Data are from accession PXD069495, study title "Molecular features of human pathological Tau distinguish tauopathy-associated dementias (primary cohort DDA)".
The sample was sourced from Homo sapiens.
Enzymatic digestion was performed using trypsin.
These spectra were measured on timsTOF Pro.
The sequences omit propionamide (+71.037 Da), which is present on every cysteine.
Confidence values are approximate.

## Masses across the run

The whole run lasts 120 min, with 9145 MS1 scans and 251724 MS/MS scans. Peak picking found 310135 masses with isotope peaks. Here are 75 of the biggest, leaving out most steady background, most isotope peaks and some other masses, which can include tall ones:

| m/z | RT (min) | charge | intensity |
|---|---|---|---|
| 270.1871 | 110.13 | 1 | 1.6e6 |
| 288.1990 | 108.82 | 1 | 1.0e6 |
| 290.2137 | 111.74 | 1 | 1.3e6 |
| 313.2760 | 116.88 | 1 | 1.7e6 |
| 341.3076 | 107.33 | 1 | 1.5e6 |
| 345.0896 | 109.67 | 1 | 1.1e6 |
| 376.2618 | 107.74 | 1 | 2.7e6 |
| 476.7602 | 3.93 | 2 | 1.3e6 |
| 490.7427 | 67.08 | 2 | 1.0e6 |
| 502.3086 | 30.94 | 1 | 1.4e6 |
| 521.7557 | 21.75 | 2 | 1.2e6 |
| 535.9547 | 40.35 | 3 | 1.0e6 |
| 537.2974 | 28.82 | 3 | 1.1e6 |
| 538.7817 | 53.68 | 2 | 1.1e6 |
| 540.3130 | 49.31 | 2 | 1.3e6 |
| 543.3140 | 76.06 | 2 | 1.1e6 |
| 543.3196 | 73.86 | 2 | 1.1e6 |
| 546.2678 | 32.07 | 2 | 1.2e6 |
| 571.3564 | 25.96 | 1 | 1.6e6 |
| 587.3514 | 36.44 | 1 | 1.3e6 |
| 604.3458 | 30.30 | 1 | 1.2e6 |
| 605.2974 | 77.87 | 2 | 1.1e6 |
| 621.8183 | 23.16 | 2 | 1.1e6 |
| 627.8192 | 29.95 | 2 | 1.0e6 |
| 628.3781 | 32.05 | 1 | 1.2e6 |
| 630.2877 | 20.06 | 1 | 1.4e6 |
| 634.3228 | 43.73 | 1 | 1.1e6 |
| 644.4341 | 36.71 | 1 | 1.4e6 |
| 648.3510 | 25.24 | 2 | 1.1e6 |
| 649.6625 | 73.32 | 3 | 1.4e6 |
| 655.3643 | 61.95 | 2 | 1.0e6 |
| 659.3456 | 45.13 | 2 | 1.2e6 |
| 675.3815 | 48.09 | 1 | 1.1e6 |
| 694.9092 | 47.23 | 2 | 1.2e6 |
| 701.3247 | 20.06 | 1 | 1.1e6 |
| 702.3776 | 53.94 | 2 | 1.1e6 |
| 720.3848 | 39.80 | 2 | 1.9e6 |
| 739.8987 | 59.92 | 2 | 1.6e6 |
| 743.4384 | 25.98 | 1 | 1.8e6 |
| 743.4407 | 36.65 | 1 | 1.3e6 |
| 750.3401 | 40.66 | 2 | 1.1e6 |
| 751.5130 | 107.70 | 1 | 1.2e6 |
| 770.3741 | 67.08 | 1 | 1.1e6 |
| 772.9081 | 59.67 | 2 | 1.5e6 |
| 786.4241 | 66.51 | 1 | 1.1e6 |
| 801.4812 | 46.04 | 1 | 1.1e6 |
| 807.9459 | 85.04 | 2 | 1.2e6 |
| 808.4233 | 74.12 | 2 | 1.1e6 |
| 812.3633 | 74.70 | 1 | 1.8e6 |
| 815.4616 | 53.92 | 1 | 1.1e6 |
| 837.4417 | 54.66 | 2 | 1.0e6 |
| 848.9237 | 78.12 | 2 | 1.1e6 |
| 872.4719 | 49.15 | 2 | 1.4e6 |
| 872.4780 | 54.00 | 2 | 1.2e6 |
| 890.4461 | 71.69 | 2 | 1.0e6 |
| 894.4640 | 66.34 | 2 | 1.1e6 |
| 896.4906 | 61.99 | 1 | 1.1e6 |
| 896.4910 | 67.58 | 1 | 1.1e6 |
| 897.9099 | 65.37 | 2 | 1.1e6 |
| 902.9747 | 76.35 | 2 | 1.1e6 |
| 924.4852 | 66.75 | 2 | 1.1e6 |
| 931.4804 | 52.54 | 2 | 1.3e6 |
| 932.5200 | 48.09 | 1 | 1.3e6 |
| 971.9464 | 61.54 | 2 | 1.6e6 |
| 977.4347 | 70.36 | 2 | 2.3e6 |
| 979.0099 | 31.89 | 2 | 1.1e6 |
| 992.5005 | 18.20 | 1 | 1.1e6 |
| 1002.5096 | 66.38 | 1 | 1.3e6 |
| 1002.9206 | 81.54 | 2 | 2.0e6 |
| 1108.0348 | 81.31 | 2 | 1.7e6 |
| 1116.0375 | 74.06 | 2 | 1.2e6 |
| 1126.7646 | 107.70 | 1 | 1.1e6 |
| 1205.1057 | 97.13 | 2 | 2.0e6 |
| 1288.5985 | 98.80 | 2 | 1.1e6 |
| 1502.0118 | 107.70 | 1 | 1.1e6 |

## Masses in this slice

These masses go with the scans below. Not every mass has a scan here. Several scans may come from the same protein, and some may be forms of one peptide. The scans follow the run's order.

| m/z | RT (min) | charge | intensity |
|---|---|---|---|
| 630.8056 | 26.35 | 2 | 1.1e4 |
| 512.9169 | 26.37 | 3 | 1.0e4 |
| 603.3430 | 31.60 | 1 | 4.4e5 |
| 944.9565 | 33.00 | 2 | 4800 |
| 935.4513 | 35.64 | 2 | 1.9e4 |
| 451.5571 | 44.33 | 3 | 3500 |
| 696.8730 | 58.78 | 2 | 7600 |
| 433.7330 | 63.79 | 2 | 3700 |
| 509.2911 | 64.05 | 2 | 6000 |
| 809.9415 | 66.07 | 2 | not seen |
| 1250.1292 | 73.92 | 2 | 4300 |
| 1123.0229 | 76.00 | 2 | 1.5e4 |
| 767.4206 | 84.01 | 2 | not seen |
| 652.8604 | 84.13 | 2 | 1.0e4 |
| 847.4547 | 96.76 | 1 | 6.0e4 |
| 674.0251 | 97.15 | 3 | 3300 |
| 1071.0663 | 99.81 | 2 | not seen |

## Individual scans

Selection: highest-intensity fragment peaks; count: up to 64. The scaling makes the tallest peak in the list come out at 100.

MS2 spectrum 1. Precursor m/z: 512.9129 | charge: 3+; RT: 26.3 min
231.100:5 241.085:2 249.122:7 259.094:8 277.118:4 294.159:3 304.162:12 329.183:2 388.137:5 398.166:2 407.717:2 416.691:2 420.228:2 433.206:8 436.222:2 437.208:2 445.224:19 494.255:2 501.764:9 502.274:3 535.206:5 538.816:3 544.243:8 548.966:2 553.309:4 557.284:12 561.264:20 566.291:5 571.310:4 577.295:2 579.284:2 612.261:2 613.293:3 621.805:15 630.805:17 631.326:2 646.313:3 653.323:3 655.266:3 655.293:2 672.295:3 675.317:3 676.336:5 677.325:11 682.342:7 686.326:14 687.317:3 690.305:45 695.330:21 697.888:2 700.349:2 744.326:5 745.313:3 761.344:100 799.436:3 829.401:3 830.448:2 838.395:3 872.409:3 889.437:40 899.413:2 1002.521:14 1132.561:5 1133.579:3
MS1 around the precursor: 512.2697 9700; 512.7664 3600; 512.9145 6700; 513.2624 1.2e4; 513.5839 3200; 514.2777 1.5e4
Top candidate: FEEEIKAEQEER
How sure: 99%
Lower-ranked matches: none
Protein: EF-hand domain-containing protein D2 (EFHD2, Q96C19)
Peak identities:
231.100 5 int. EE-CO
241.085 2 int. EE-H2O
249.122 7 a2
259.094 8 int. EE
277.118 4 b2
294.159 3 none
304.162 12 y2
329.183 2 int. KAE
388.137 5 int. EEE
398.166 2 none
407.717 2 none
416.691 2 none
420.228 2 none
433.206 8 y3
436.222 2 y7-H2O^2+
437.208 2 none
445.224 19 y7^2+
494.255 2 none
501.764 9 y8^2+
502.274 3 none
535.206 5 b4
538.816 3 none
544.243 8 y4-NH3
548.966 2 none
553.309 4 none
557.284 12 y9-H2O^2+
561.264 20 y4
566.291 5 y9^2+
571.310 4 none
577.295 2 none
579.284 2 none
612.261 2 none
613.293 3 none
621.805 15 y10-H2O^2+
630.805 17 y10^2+
631.326 2 none
646.313 3 none
653.323 3 none
655.266 3 none
655.293 2 none
672.295 3 y5-H2O
675.317 3 none
676.336 5 none
677.325 11 none
682.342 7 none
686.326 14 y11-H2O^2+
687.317 3 none
690.305 45 y5
695.330 21 y11^2+
697.888 2 none
700.349 2 none
744.326 5 y6-NH3
745.313 3 none
761.344 100 y6
799.436 3 none
829.401 3 b7-H2O
830.448 2 none
838.395 3 none
872.409 3 y7-NH3
889.437 40 y7
899.413 2 none
1002.521 14 y8
1132.561 5 none
1133.579 3 none

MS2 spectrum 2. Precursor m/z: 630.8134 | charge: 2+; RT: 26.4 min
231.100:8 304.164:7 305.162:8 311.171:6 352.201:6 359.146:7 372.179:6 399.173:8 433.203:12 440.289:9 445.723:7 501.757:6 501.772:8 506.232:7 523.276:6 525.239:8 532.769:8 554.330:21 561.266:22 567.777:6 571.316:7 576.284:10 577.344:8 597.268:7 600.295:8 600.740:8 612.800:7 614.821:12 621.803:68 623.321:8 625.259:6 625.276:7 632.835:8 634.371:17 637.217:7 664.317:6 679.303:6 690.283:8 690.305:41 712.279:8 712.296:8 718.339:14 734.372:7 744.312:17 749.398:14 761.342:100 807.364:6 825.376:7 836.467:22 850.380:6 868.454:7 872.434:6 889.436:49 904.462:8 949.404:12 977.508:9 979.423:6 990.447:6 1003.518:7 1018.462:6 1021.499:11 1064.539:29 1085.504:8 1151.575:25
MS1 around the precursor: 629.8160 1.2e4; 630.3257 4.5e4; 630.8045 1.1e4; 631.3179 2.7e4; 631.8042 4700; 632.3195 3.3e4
Compared with scan 1, this peptide measures about 276.10 Da lighter. The two peak together, so the shorter may have broken off the longer in the ion source. Shared peaks include that scan's y2, y3, y4, y5, y6, y7 and y8^2+.
Top candidate: EEIKAEQEER
How sure: 99%
Lower-ranked matches: none
Protein: EF-hand domain-containing protein D2 (EFHD2, Q96C19)
Peak identities:
231.100 8 a2
304.164 7 y2
305.162 8 none
311.171 6 none
352.201 6 none
359.146 7 none
372.179 6 b3
399.173 8 none
433.203 12 y3
440.289 9 none
445.723 7 none
501.757 6 none
501.772 8 y8^2+
506.232 7 none
523.276 6 none
525.239 8 none
532.769 8 none
554.330 21 none
561.266 22 y4
567.777 6 none
571.316 7 b5
576.284 10 none
577.344 8 none
597.268 7 none
600.295 8 none
600.740 8 none
612.800 7 none
614.821 12 none
621.803 68 precursor-H2O^2+
623.321 8 none
625.259 6 none
625.276 7 none
632.835 8 none
634.371 17 none
637.217 7 none
664.317 6 none
679.303 6 none
690.283 8 none
690.305 41 y5
712.279 8 none
712.296 8 none
718.339 14 none
734.372 7 none
744.312 17 y6-NH3
749.398 14 none
761.342 100 y6
807.364 6 none
825.376 7 none
836.467 22 none
850.380 6 none
868.454 7 none
872.434 6 none
889.436 49 y7
904.462 8 none
949.404 12 none
977.508 9 none
979.423 6 none
990.447 6 none
1003.518 7 none
1018.462 6 none
1021.499 11 none
1064.539 29 none
1085.504 8 none
1151.575 25 none

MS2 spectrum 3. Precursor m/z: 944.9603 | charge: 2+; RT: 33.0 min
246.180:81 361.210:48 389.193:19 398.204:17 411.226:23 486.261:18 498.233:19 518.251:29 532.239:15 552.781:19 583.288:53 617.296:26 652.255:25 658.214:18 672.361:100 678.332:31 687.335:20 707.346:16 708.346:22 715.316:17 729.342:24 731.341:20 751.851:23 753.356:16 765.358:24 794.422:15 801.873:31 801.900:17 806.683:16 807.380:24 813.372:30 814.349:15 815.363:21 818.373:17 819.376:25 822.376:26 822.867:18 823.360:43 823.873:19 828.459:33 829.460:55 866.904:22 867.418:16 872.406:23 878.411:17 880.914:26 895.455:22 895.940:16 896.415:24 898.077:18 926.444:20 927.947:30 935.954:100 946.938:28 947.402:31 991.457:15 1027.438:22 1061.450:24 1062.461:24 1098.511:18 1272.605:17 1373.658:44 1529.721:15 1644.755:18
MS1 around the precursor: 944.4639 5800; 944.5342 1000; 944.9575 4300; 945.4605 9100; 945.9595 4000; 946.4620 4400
Top candidate: VGMVETNSQDRPVDDVK
How sure: 99%
Lower-ranked matches: none
Protein: Peptidyl-prolyl cis-trans isomerase-like 1 (PPIL1, Q9Y3C6)
Peak identities:
246.180 81 y2
361.210 48 y3
389.193 19 none
398.204 17 none
411.226 23 none
486.261 18 none
498.233 19 b5-H2O
518.251 29 none
532.239 15 none
552.781 19 none
583.288 53 none
617.296 26 b6
652.255 25 none
658.214 18 none
672.361 100 y6
678.332 31 y12-H2O^2+
687.335 20 y12^2+
707.346 16 b13^2+
708.346 22 none
715.316 17 none
729.342 24 none
731.341 20 b7
751.851 23 y13^2+
753.356 16 none
765.358 24 none
794.422 15 none
801.873 31 none
801.900 17 none
806.683 16 none
807.380 24 none
813.372 30 b15-H2O^2+
814.349 15 none
815.363 21 none
818.373 17 b8
819.376 25 none
822.376 26 b15^2+
822.867 18 none
823.360 43 none
823.873 19 none
828.459 33 y7
829.460 55 none
866.904 22 y15^2+
867.418 16 none
872.406 23 none
878.411 17 none
880.914 26 none
895.455 22 none
895.940 16 none
896.415 24 none
898.077 18 none
926.444 20 y8-NH3
927.947 30 none
935.954 100 precursor-H2O^2+
946.938 28 none
947.402 31 none
991.457 15 none
1027.438 22 none
1061.450 24 b10
1062.461 24 b10 iso1
1098.511 18 none
1272.605 17 y11
1373.658 44 y12
1529.721 15 none
1644.755 18 none

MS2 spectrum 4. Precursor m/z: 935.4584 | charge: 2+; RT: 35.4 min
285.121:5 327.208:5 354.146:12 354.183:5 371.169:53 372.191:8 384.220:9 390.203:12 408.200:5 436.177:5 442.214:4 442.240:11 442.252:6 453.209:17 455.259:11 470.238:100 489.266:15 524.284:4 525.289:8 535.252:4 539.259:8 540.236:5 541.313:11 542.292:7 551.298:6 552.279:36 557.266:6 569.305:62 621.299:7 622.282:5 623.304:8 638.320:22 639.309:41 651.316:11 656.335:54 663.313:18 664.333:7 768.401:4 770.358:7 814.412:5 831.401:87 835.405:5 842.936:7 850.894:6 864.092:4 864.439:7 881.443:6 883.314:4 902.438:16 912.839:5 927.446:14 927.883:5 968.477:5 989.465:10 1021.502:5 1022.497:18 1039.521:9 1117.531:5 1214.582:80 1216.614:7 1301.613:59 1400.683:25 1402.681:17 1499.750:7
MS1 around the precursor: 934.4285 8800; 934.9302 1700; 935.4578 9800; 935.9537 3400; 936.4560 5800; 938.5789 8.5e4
Top candidate: NAGQVVSPQSAPACVENK
How sure: 99%
Lower-ranked matches: none
Protein: Sodium-driven chloride bicarbonate exchanger (SLC4A10, Q6U841)
Peak identities:
285.121 5 none
327.208 5 none
354.146 12 none
354.183 5 none
371.169 53 b4
372.191 8 y3-H2O
384.220 9 none
390.203 12 y3
408.200 5 none
436.177 5 none
442.214 4 int. PACV
442.240 11 a5
442.252 6 none
453.209 17 b5-NH3
455.259 11 none
470.238 100 b5
489.266 15 y4
524.284 4 none
525.289 8 none
535.252 4 none
539.259 8 none
540.236 5 none
541.313 11 a6
542.292 7 none
551.298 6 b6-H2O
552.279 36 b6-NH3
557.266 6 none
569.305 62 b6
621.299 7 none
622.282 5 none
623.304 8 none
638.320 22 b7-H2O
639.309 41 b7-NH3
651.316 11 y12^2+
656.335 54 b7
663.313 18 y5
664.333 7 none
768.401 4 none
770.358 7 none
814.412 5 y15^2+
831.401 87 y7
835.405 5 none
842.936 7 none
850.894 6 none
864.092 4 none
864.439 7 none
881.443 6 b9
883.314 4 none
902.438 16 y8
912.839 5 none
927.446 14 none
927.883 5 none
968.477 5 b10
989.465 10 y9
1021.502 5 b11-H2O
1022.497 18 b11-NH3
1039.521 9 b11
1117.531 5 y10
1214.582 80 y11
1216.614 7 none
1301.613 59 y12
1400.683 25 y13
1402.681 17 none
1499.750 7 y14

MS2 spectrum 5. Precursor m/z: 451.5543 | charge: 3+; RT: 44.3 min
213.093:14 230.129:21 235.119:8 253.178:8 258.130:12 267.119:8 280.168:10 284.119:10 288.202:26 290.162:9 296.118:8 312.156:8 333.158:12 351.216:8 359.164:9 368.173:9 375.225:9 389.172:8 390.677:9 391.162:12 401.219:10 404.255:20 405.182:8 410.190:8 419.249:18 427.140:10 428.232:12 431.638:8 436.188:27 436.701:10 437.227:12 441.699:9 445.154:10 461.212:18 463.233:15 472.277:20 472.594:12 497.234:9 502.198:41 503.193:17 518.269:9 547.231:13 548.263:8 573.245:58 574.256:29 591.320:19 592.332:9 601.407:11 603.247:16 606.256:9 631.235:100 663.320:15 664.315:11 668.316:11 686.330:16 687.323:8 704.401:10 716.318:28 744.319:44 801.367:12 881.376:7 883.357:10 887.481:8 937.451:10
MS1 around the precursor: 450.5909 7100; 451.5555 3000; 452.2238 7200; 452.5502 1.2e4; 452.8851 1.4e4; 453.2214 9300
Top candidate: QFEDE[Dehydrated]LHPDLK
How sure: 15%
Lower-ranked matches: QFED[Dehydrated]ELHPDLK, 10%; QFE[Dehydrated]DELHPDLK, 5%
The fragments leave the site open.
Protein: Peptidyl-prolyl cis-trans isomerase-like 1 (PPIL1, Q9Y3C6), if the peptide is right
Peak identities (top candidate):
213.093 14 none
230.129 21 none
235.119 8 none
253.178 8 none
258.130 12 none
267.119 8 none
280.168 10 none
284.119 10 none
288.202 26 none
290.162 9 none
296.118 8 none
312.156 8 none
333.158 12 none
351.216 8 none
359.164 9 none
368.173 9 none
375.225 9 y3
389.172 8 none
390.677 9 none
391.162 12 none
401.219 10 none
404.255 20 none
405.182 8 none
410.190 8 none
419.249 18 none
427.140 10 none
428.232 12 none
431.638 8 none
436.188 27 none
436.701 10 none
437.227 12 none
441.699 9 none
445.154 10 none
461.212 18 none
463.233 15 none
472.277 20 y4
472.594 12 none
497.234 9 none
502.198 41 b4-H2O
503.193 17 none
518.269 9 none
547.231 13 b9^2+
548.263 8 none
573.245 58 none
574.256 29 none
591.320 19 y5-H2O
592.332 9 none
601.407 11 none
603.247 16 none
606.256 9 none
631.235 100 b5
663.320 15 none
664.315 11 none
668.316 11 none
686.330 16 none
687.323 8 none
704.401 10 y6-H2O
716.318 28 none
744.319 44 b6
801.367 12 none
881.376 7 b7
883.357 10 none
887.481 8 none
937.451 10 none

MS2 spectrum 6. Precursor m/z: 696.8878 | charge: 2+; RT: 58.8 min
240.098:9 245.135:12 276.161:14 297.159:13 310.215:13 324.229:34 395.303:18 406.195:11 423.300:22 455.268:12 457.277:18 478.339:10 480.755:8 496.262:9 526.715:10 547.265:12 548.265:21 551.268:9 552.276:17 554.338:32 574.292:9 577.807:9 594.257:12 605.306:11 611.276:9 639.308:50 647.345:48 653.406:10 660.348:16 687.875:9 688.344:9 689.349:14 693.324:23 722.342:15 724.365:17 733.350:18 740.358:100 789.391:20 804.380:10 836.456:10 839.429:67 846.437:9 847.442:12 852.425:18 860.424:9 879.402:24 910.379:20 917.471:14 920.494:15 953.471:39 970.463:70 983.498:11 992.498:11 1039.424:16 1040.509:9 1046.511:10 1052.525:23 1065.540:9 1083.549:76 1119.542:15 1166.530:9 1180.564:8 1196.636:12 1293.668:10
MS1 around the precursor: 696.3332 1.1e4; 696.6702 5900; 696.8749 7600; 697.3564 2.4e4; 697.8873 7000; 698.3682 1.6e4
Top candidate: VPILMVTSGGYQK
How sure: 99%
Lower-ranked matches: none
Protein: Histone deacetylase 11 (HDAC11, Q96DB2)
Peak identities:
240.098 9 none
245.135 12 none
276.161 14 none
297.159 13 none
310.215 13 b3
324.229 34 int. PIL
395.303 18 a4
406.195 11 none
423.300 22 b4
455.268 12 int. PILM
457.277 18 none
478.339 10 none
480.755 8 none
496.262 9 none
526.715 10 none
547.265 12 none
548.265 21 none
551.268 9 none
552.276 17 y5
554.338 32 b5
574.292 9 none
577.807 9 none
594.257 12 none
605.306 11 none
611.276 9 none
639.308 50 y6
647.345 48 y12^2+
653.406 10 b6
660.348 16 none
687.875 9 precursor-H2O^2+
688.344 9 none
689.349 14 none
693.324 23 none
722.342 15 y7-H2O
724.365 17 none
733.350 18 none
740.358 100 y7
789.391 20 none
804.380 10 none
836.456 10 none
839.429 67 y8
846.437 9 none
847.442 12 none
852.425 18 none
860.424 9 none
879.402 24 none
910.379 20 none
917.471 14 none
920.494 15 none
953.471 39 none
970.463 70 y9
983.498 11 none
992.498 11 none
1039.424 16 none
1040.509 9 none
1046.511 10 none
1052.525 23 none
1065.540 9 y10-H2O
1083.549 76 y10
1119.542 15 none
1166.530 9 none
1180.564 8 none
1196.636 12 y11
1293.668 10 y12
Looks chimeric with: ELVVTQLGYDTR (2+), giving y5 611.276, y6 724.365, y7 852.425, y8 953.471

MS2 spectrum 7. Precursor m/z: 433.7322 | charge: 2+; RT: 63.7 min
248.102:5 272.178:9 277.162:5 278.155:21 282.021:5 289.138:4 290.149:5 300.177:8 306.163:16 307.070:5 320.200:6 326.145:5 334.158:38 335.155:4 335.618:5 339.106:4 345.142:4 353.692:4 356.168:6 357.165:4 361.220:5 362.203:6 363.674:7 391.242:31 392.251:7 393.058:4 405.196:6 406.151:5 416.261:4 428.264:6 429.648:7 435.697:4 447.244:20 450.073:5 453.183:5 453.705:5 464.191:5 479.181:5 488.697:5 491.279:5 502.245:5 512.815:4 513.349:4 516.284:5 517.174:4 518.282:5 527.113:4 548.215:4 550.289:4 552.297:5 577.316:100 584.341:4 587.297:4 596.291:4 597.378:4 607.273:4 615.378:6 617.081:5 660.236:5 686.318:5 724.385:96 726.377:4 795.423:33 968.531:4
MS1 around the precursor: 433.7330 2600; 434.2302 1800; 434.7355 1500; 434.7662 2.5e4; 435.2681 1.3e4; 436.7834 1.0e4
Top candidate: AAFWLMK
How sure: 99%
Lower-ranked matches: none
Protein: Regulator of microtubule dynamics protein 1 (RMDN1, Q96DB5)
Peak identities:
248.102 5 none
272.178 9 none
277.162 5 none
278.155 21 y2
282.021 5 none
289.138 4 none
290.149 5 b3
300.177 8 none
306.163 16 none
307.070 5 none
320.200 6 none
326.145 5 none
334.158 38 int. FW
335.155 4 none
335.618 5 none
339.106 4 none
345.142 4 none
353.692 4 none
356.168 6 none
357.165 4 none
361.220 5 none
362.203 6 none
363.674 7 none
391.242 31 y3
392.251 7 none
393.058 4 none
405.196 6 none
406.151 5 none
416.261 4 none
428.264 6 none
429.648 7 none
435.697 4 none
447.244 20 none
450.073 5 none
453.183 5 none
453.705 5 none
464.191 5 none
479.181 5 none
488.697 5 none
491.279 5 none
502.245 5 none
512.815 4 none
513.349 4 none
516.284 5 none
517.174 4 none
518.282 5 none
527.113 4 none
548.215 4 none
550.289 4 none
552.297 5 none
577.316 100 y4
584.341 4 none
587.297 4 none
596.291 4 none
597.378 4 none
607.273 4 none
615.378 6 none
617.081 5 none
660.236 5 none
686.318 5 none
724.385 96 y5
726.377 4 none
795.423 33 y6
968.531 4 none

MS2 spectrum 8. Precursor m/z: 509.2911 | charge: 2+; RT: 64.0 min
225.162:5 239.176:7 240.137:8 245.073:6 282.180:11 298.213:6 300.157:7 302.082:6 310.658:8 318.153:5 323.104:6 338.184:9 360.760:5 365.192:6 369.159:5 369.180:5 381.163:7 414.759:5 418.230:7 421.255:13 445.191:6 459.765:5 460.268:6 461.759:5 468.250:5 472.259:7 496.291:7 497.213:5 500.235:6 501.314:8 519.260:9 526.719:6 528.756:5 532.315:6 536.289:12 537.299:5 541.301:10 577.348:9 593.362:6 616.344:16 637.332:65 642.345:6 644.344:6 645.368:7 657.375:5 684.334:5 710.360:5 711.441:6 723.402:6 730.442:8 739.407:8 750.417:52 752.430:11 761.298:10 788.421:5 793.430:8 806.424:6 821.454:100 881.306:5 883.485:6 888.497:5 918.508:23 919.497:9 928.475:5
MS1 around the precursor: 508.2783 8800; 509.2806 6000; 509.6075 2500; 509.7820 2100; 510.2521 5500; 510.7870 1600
Top candidate: VPALTDFVR
How sure: 99%
Lower-ranked matches: none
Protein: Protein CutA (CUTA, O60888)
Peak identities:
225.162 5 none
239.176 7 none
240.137 8 none
245.073 6 none
282.180 11 int. PAL
298.213 6 none
300.157 7 none
302.082 6 none
310.658 8 y5-NH3^2+
318.153 5 none
323.104 6 none
338.184 9 none
360.760 5 none
365.192 6 none
369.159 5 none
369.180 5 none
381.163 7 none
414.759 5 none
418.230 7 none
421.255 13 y3
445.191 6 none
459.765 5 none
460.268 6 none
461.759 5 none
468.250 5 none
472.259 7 none
496.291 7 none
497.213 5 none
500.235 6 none
501.314 8 none
519.260 9 y4-NH3
526.719 6 none
528.756 5 none
532.315 6 none
536.289 12 y4
537.299 5 none
541.301 10 none
577.348 9 none
593.362 6 none
616.344 16 none
637.332 65 y5
642.345 6 none
644.344 6 none
645.368 7 none
657.375 5 none
684.334 5 none
710.360 5 none
711.441 6 none
723.402 6 none
730.442 8 none
739.407 8 none
750.417 52 y6
752.430 11 none
761.298 10 none
788.421 5 none
793.430 8 none
806.424 6 none
821.454 100 y7
881.306 5 none
883.485 6 none
888.497 5 none
918.508 23 y8
919.497 9 none
928.475 5 none

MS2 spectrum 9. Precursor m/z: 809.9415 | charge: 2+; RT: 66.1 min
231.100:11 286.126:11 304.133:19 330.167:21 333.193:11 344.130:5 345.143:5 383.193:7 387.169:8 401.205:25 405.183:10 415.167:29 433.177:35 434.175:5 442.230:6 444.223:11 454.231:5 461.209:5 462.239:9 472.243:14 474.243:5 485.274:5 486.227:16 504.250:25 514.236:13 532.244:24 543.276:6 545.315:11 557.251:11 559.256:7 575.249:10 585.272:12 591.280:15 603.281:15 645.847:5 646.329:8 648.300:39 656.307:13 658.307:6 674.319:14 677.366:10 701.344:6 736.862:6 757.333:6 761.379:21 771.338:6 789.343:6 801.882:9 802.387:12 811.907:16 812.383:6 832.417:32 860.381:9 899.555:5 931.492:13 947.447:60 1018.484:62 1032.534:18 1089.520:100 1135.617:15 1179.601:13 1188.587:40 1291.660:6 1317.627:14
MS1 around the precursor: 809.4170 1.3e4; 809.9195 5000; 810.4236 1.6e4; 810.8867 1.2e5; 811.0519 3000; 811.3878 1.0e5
Top candidate: AVASCSEEAVQVLLK selected as M+1
How sure: 60%
Lower-ranked matches: QFPASRLARMLDGR selected as M+1, 5%
Another sequence also explains some of the peaks.
Protein: Serine/threonine-protein phosphatase 6 regulatory ankyrin repeat subunit A (ANKRD28, O15084), if the peptide is right
Peak identities (top candidate):
231.100 11 none
286.126 11 none
304.133 19 none
330.167 21 none
333.193 11 none
344.130 5 none
345.143 5 none
383.193 7 none
387.169 8 none
401.205 25 none
405.183 10 none
415.167 29 none
433.177 35 none
434.175 5 none
442.230 6 none
444.223 11 none
454.231 5 none
461.209 5 none
462.239 9 none
472.243 14 none
474.243 5 none
485.274 5 none
486.227 16 none
504.250 25 none
514.236 13 none
532.244 24 none
543.276 6 none
545.315 11 none
557.251 11 none
559.256 7 none
575.249 10 none
585.272 12 none
591.280 15 none
603.281 15 none
645.847 5 none
646.329 8 none
648.300 39 none
656.307 13 none
658.307 6 none
674.319 14 none
677.366 10 none
701.344 6 none
736.862 6 none
757.333 6 none
761.379 21 none
771.338 6 none
789.343 6 none
801.882 9 none
802.387 12 none
811.907 16 none
812.383 6 none
832.417 32 none
860.381 9 none
899.555 5 y8
931.492 13 none
947.447 60 none
1018.484 62 none
1032.534 18 none
1089.520 100 none
1135.617 15 none
1179.601 13 none
1188.587 40 none
1291.660 6 none
1317.627 14 none

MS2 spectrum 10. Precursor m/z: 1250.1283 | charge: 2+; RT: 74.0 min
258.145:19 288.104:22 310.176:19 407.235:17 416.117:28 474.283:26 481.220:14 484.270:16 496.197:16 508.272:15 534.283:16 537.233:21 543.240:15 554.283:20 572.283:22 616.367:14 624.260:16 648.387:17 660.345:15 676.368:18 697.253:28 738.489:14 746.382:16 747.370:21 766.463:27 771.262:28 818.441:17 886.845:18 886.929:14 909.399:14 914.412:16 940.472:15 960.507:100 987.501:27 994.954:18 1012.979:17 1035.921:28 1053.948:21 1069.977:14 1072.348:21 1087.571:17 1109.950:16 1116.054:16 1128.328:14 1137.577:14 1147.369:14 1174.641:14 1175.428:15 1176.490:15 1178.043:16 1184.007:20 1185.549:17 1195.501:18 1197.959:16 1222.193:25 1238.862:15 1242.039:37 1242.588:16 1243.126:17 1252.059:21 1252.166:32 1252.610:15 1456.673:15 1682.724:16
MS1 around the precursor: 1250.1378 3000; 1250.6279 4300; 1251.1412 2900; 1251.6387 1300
Top candidate: none found

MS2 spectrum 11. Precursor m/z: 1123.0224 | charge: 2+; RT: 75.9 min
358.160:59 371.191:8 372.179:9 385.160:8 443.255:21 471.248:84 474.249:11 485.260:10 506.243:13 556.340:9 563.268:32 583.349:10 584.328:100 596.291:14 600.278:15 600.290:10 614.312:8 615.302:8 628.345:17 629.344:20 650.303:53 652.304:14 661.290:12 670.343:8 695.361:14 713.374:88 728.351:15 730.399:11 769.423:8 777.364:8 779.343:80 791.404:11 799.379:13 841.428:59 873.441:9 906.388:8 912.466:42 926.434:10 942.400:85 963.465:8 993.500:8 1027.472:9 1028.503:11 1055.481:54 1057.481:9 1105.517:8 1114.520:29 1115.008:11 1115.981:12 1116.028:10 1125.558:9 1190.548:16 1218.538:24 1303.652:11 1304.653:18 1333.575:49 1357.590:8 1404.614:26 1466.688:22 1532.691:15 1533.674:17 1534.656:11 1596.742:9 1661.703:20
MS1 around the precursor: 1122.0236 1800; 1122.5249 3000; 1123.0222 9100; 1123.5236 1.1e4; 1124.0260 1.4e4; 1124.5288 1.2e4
Top candidate: VEEILEQADYLYESGETEK
How sure: 99%
Lower-ranked matches: none
Protein: Regulator of microtubule dynamics protein 1 (RMDN1, Q96DB5)
Peak identities:
358.160 59 b3
371.191 8 int. LEQ
372.179 9 none
385.160 8 none
443.255 21 none
471.248 84 b4
474.249 11 none
485.260 10 int. EEIL
506.243 13 y4
556.340 9 none
563.268 32 y5
583.349 10 none
584.328 100 b5
596.291 14 none
600.278 15 none
600.290 10 none
614.312 8 none
615.302 8 none
628.345 17 none
629.344 20 none
650.303 53 y6
652.304 14 none
661.290 12 none
670.343 8 none
695.361 14 b6-H2O
713.374 88 b6
728.351 15 none
730.399 11 none
769.423 8 none
777.364 8 none
779.343 80 y7
791.404 11 none
799.379 13 none
841.428 59 b7
873.441 9 none
906.388 8 none
912.466 42 b8
926.434 10 none
942.400 85 y8
963.465 8 none
993.500 8 none
1027.472 9 none
1028.503 11 none
1055.481 54 y9
1057.481 9 none
1105.517 8 none
1114.520 29 precursor-NH3^2+
1115.008 11 none
1115.981 12 none
1116.028 10 none
1125.558 9 none
1190.548 16 b10
1218.538 24 y10
1303.652 11 b11
1304.653 18 none
1333.575 49 y11
1357.590 8 none
1404.614 26 y12
1466.688 22 b12
1532.691 15 y13
1533.674 17 none
1534.656 11 none
1596.742 9 none
1661.703 20 y14

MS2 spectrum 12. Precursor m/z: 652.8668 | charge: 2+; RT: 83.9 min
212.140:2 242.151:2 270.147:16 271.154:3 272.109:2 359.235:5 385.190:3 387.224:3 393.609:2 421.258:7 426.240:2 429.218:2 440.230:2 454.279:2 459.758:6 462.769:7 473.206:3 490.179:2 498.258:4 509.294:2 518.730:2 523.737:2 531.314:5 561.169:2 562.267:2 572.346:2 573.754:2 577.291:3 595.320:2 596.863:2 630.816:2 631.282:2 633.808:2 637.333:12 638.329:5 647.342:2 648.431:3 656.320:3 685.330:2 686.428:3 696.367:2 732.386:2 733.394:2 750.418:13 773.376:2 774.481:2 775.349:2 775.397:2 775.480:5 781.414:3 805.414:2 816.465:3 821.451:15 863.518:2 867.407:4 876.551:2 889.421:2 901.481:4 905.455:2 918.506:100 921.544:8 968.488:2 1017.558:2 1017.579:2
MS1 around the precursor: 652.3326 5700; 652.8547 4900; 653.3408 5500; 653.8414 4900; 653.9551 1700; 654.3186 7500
Relative to scan 8, the neutral mass is about 287.15 Da heavier. Shared peaks include that scan's y3, y5, y6, y7 and y8.
Top candidate: SSLVPALTDFVR
How sure: 99%
Lower-ranked matches: none
Protein: Protein CutA (CUTA, O60888)
Peak identities:
212.140 2 none
242.151 2 none
270.147 16 b3-H2O
271.154 3 none
272.109 2 none
359.235 5 none
385.190 3 none
387.224 3 b4
393.609 2 none
421.258 7 y3
426.240 2 none
429.218 2 none
440.230 2 none
454.279 2 none
459.758 6 y8^2+
462.769 7 none
473.206 3 none
490.179 2 none
498.258 4 int. PALTD
509.294 2 y9^2+
518.730 2 none
523.737 2 none
531.314 5 none
561.169 2 none
562.267 2 none
572.346 2 none
573.754 2 none
577.291 3 none
595.320 2 none
596.863 2 none
630.816 2 none
631.282 2 none
633.808 2 none
637.333 12 y5
638.329 5 none
647.342 2 none
648.431 3 none
656.320 3 none
685.330 2 none
686.428 3 none
696.367 2 none
732.386 2 none
733.394 2 y6-NH3
750.418 13 y6
773.376 2 none
774.481 2 none
775.349 2 none
775.397 2 none
775.480 5 none
781.414 3 none
805.414 2 none
816.465 3 none
821.451 15 y7
863.518 2 none
867.407 4 none
876.551 2 none
889.421 2 none
901.481 4 y8-NH3
905.455 2 none
918.506 100 y8
921.544 8 none
968.488 2 none
1017.558 2 none
1017.579 2 y9

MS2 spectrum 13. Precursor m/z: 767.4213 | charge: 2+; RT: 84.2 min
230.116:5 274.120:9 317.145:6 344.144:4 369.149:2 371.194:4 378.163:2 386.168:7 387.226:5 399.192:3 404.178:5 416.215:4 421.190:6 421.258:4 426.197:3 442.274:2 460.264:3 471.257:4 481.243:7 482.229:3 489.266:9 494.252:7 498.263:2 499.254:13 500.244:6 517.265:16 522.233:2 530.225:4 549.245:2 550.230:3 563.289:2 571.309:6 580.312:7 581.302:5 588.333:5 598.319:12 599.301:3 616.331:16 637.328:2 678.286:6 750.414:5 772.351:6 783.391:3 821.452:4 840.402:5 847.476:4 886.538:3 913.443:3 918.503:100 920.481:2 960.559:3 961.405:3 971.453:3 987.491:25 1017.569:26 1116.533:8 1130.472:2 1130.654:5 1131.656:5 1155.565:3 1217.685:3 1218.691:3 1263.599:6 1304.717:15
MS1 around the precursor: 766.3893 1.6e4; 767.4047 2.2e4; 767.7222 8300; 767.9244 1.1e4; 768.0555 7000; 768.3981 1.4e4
Relative to scan 12, the neutral mass is about 229.11 Da heavier. Shared peaks include scan 12's y3, y5, y6, y7, y8 and y9. Shifted by that mass: scan 12's b4 to 616.331 (b6 here).
Top candidate: TQSSLVPALTDFVR
How sure: 99%
Lower-ranked matches: none
Protein: Protein CutA (CUTA, O60888)
Peak identities:
230.116 5 b2
274.120 9 none
317.145 6 b3
344.144 4 none
369.149 2 none
371.194 4 none
378.163 2 none
386.168 7 b4-H2O
387.226 5 int. SSLV
399.192 3 none
404.178 5 b4
416.215 4 int. QSSL
421.190 6 none
421.258 4 y3
426.197 3 none
442.274 2 none
460.264 3 none
471.257 4 none
481.243 7 none
482.229 3 none
489.266 9 a5
494.252 7 none
498.263 2 none
499.254 13 b5-H2O
500.244 6 none
517.265 16 b5
522.233 2 none
530.225 4 none
549.245 2 none
550.230 3 none
563.289 2 none
571.309 6 none
580.312 7 none
581.302 5 none
588.333 5 a6
598.319 12 b6-H2O
599.301 3 b6-NH3
616.331 16 b6
637.328 2 y5
678.286 6 none
750.414 5 y6
772.351 6 none
783.391 3 none
821.452 4 y7
840.402 5 none
847.476 4 none
886.538 3 none
913.443 3 none
918.503 100 y8
920.481 2 none
960.559 3 none
961.405 3 none
971.453 3 none
987.491 25 none
1017.569 26 y9
1116.533 8 none
1130.472 2 none
1130.654 5 y10
1131.656 5 y10 iso1
1155.565 3 none
1217.685 3 y11
1218.691 3 y11 iso1
1263.599 6 none
1304.717 15 y12

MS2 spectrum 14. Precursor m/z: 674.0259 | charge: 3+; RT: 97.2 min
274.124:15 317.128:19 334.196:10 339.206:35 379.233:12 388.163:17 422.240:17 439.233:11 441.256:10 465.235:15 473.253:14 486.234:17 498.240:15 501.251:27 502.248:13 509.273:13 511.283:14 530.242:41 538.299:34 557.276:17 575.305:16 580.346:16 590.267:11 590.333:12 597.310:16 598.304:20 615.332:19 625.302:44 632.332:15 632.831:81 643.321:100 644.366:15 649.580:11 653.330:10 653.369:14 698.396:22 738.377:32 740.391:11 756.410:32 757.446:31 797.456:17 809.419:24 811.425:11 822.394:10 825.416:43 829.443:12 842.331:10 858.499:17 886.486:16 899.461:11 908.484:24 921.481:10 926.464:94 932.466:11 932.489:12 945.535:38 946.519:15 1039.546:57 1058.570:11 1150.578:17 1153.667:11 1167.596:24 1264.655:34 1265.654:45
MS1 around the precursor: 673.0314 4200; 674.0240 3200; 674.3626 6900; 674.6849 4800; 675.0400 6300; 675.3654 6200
Top candidate: AACVNLIPQITSIYEWK
How sure: 99%
Lower-ranked matches: none
Protein: Protein CutA (CUTA, O60888)
Peak identities:
274.124 15 int. CV
317.128 19 b3
334.196 10 none
339.206 35 none
379.233 12 none
388.163 17 int. CVN
422.240 17 none
439.233 11 none
441.256 10 none
465.235 15 int. TSIY
473.253 14 none
486.234 17 none
498.240 15 none
501.251 27 int. CVNL
502.248 13 a5
509.273 13 none
511.283 14 none
530.242 41 b5
538.299 34 none
557.276 17 none
575.305 16 y9-H2O^2+
580.346 16 none
590.267 11 none
590.333 12 none
597.310 16 none
598.304 20 none
615.332 19 a6
625.302 44 y4
632.332 15 none
632.831 81 y10^2+
643.321 100 b6
644.366 15 none
649.580 11 none
653.330 10 none
653.369 14 none
698.396 22 none
738.377 32 y5
740.391 11 none
756.410 32 b7
757.446 31 none
797.456 17 none
809.419 24 none
811.425 11 none
822.394 10 none
825.416 43 y6
829.443 12 none
842.331 10 none
858.499 17 none
886.486 16 none
899.461 11 none
908.484 24 none
921.481 10 none
926.464 94 y7
932.466 11 none
932.489 12 none
945.535 38 none
946.519 15 none
1039.546 57 y8
1058.570 11 none
1150.578 17 y9-NH3
1153.667 11 none
1167.596 24 y9
1264.655 34 y10
1265.654 45 b12-NH3

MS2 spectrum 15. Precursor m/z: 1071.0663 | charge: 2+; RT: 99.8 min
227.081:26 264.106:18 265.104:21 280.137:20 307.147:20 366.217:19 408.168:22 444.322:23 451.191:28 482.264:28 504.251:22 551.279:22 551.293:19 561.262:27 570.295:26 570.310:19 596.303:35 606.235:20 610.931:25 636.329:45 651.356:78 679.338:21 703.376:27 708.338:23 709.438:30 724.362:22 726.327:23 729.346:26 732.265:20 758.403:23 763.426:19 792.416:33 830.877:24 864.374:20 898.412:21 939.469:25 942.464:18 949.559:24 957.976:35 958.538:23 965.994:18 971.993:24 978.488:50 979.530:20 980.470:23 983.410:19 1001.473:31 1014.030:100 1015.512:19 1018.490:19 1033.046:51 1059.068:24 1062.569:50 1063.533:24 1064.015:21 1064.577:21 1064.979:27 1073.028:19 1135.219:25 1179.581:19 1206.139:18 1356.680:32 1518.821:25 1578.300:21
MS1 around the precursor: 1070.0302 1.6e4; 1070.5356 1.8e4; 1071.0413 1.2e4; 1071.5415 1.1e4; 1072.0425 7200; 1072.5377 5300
Top candidate: IPPGAEASN[Deamidated]ILVGELEFLDR
How sure: 35%
Lower-ranked matches: IPPGAEASNILVGELEFLDR selected as M+1, 10%
A deamidated peptide is hard to tell from a heavier isotope of the unmodified one.
Protein: Sodium-driven chloride bicarbonate exchanger (SLC4A10, Q6U841), if the peptide is right
Peak identities (top candidate):
227.081 26 none
264.106 18 none
265.104 21 none
280.137 20 none
307.147 20 none
366.217 19 none
408.168 22 none
444.322 23 none
451.191 28 none
482.264 28 none
504.251 22 none
551.279 22 none
551.293 19 none
561.262 27 none
570.295 26 none
570.310 19 none
596.303 35 none
606.235 20 none
610.931 25 none
636.329 45 b7
651.356 78 none
679.338 21 y5
703.376 27 none
708.338 23 none
709.438 30 none
724.362 22 none
726.327 23 none
729.346 26 none
732.265 20 none
758.403 23 none
763.426 19 none
792.416 33 y6
830.877 24 none
864.374 20 none
898.412 21 none
939.469 25 none
942.464 18 none
949.559 24 none
957.976 35 none
958.538 23 none
965.994 18 y18^2+
971.993 24 none
978.488 50 y8
979.530 20 none
980.470 23 none
983.410 19 none
1001.473 31 none
1014.030 100 none
1015.512 19 none
1018.490 19 none
1033.046 51 none
1059.068 24 none
1062.569 50 none
1063.533 24 none
1064.015 21 none
1064.577 21 b11
1064.979 27 none
1073.028 19 none
1135.219 25 none
1179.581 19 none
1206.139 18 none
1356.680 32 none
1518.821 25 none
1578.300 21 none

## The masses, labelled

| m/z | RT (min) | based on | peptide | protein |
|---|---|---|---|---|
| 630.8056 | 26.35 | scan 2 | EEIKAEQEER | EFHD2 |
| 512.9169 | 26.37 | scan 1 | FEEEIKAEQEER | EFHD2 |
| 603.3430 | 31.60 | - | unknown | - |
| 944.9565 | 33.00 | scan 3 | VGMVETNSQDRPVDDVK | PPIL1 |
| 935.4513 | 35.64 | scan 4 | NAGQVVSPQSAPACVENK | SLC4A10 |
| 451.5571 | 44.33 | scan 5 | QFEDE[Dehydrated]LHPDLK (only a guess) | PPIL1, if the peptide is right |
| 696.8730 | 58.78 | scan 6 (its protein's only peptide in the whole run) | VPILMVTSGGYQK | HDAC11 (rests on one peptide) |
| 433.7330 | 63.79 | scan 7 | AAFWLMK | RMDN1 |
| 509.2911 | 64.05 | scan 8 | VPALTDFVR | CUTA |
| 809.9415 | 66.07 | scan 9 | AVASCSEEAVQVLLK selected as M+1 (uncertain) | ANKRD28, if the peptide is right |
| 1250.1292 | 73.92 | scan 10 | unknown | - |
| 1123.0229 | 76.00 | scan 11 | VEEILEQADYLYESGETEK | RMDN1 |
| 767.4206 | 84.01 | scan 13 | TQSSLVPALTDFVR | CUTA |
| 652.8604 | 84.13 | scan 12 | SSLVPALTDFVR | CUTA |
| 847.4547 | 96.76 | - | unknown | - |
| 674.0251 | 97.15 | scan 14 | AACVNLIPQITSIYEWK | CUTA |
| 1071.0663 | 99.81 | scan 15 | IPPGAEASN[Deamidated]ILVGELEFLDR (only a guess) | SLC4A10, if the peptide is right |

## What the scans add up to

- Scans 1 and 2: 2 peptides of EF-hand domain-containing protein D2 (EFHD2, Q96C19). These scans cover residues 207-218 of its 240 residues.
- Scans 7 and 11: 2 peptides of Regulator of microtubule dynamics protein 1 (RMDN1, Q96DB5). These scans cover residues 83-101 and 279-285 of its 314 residues.
- Scans 8, 12, 13 and 14: 4 peptides of Protein CutA (CUTA, O60888). These scans cover residues 94-110 and 125-138 of its 179 residues.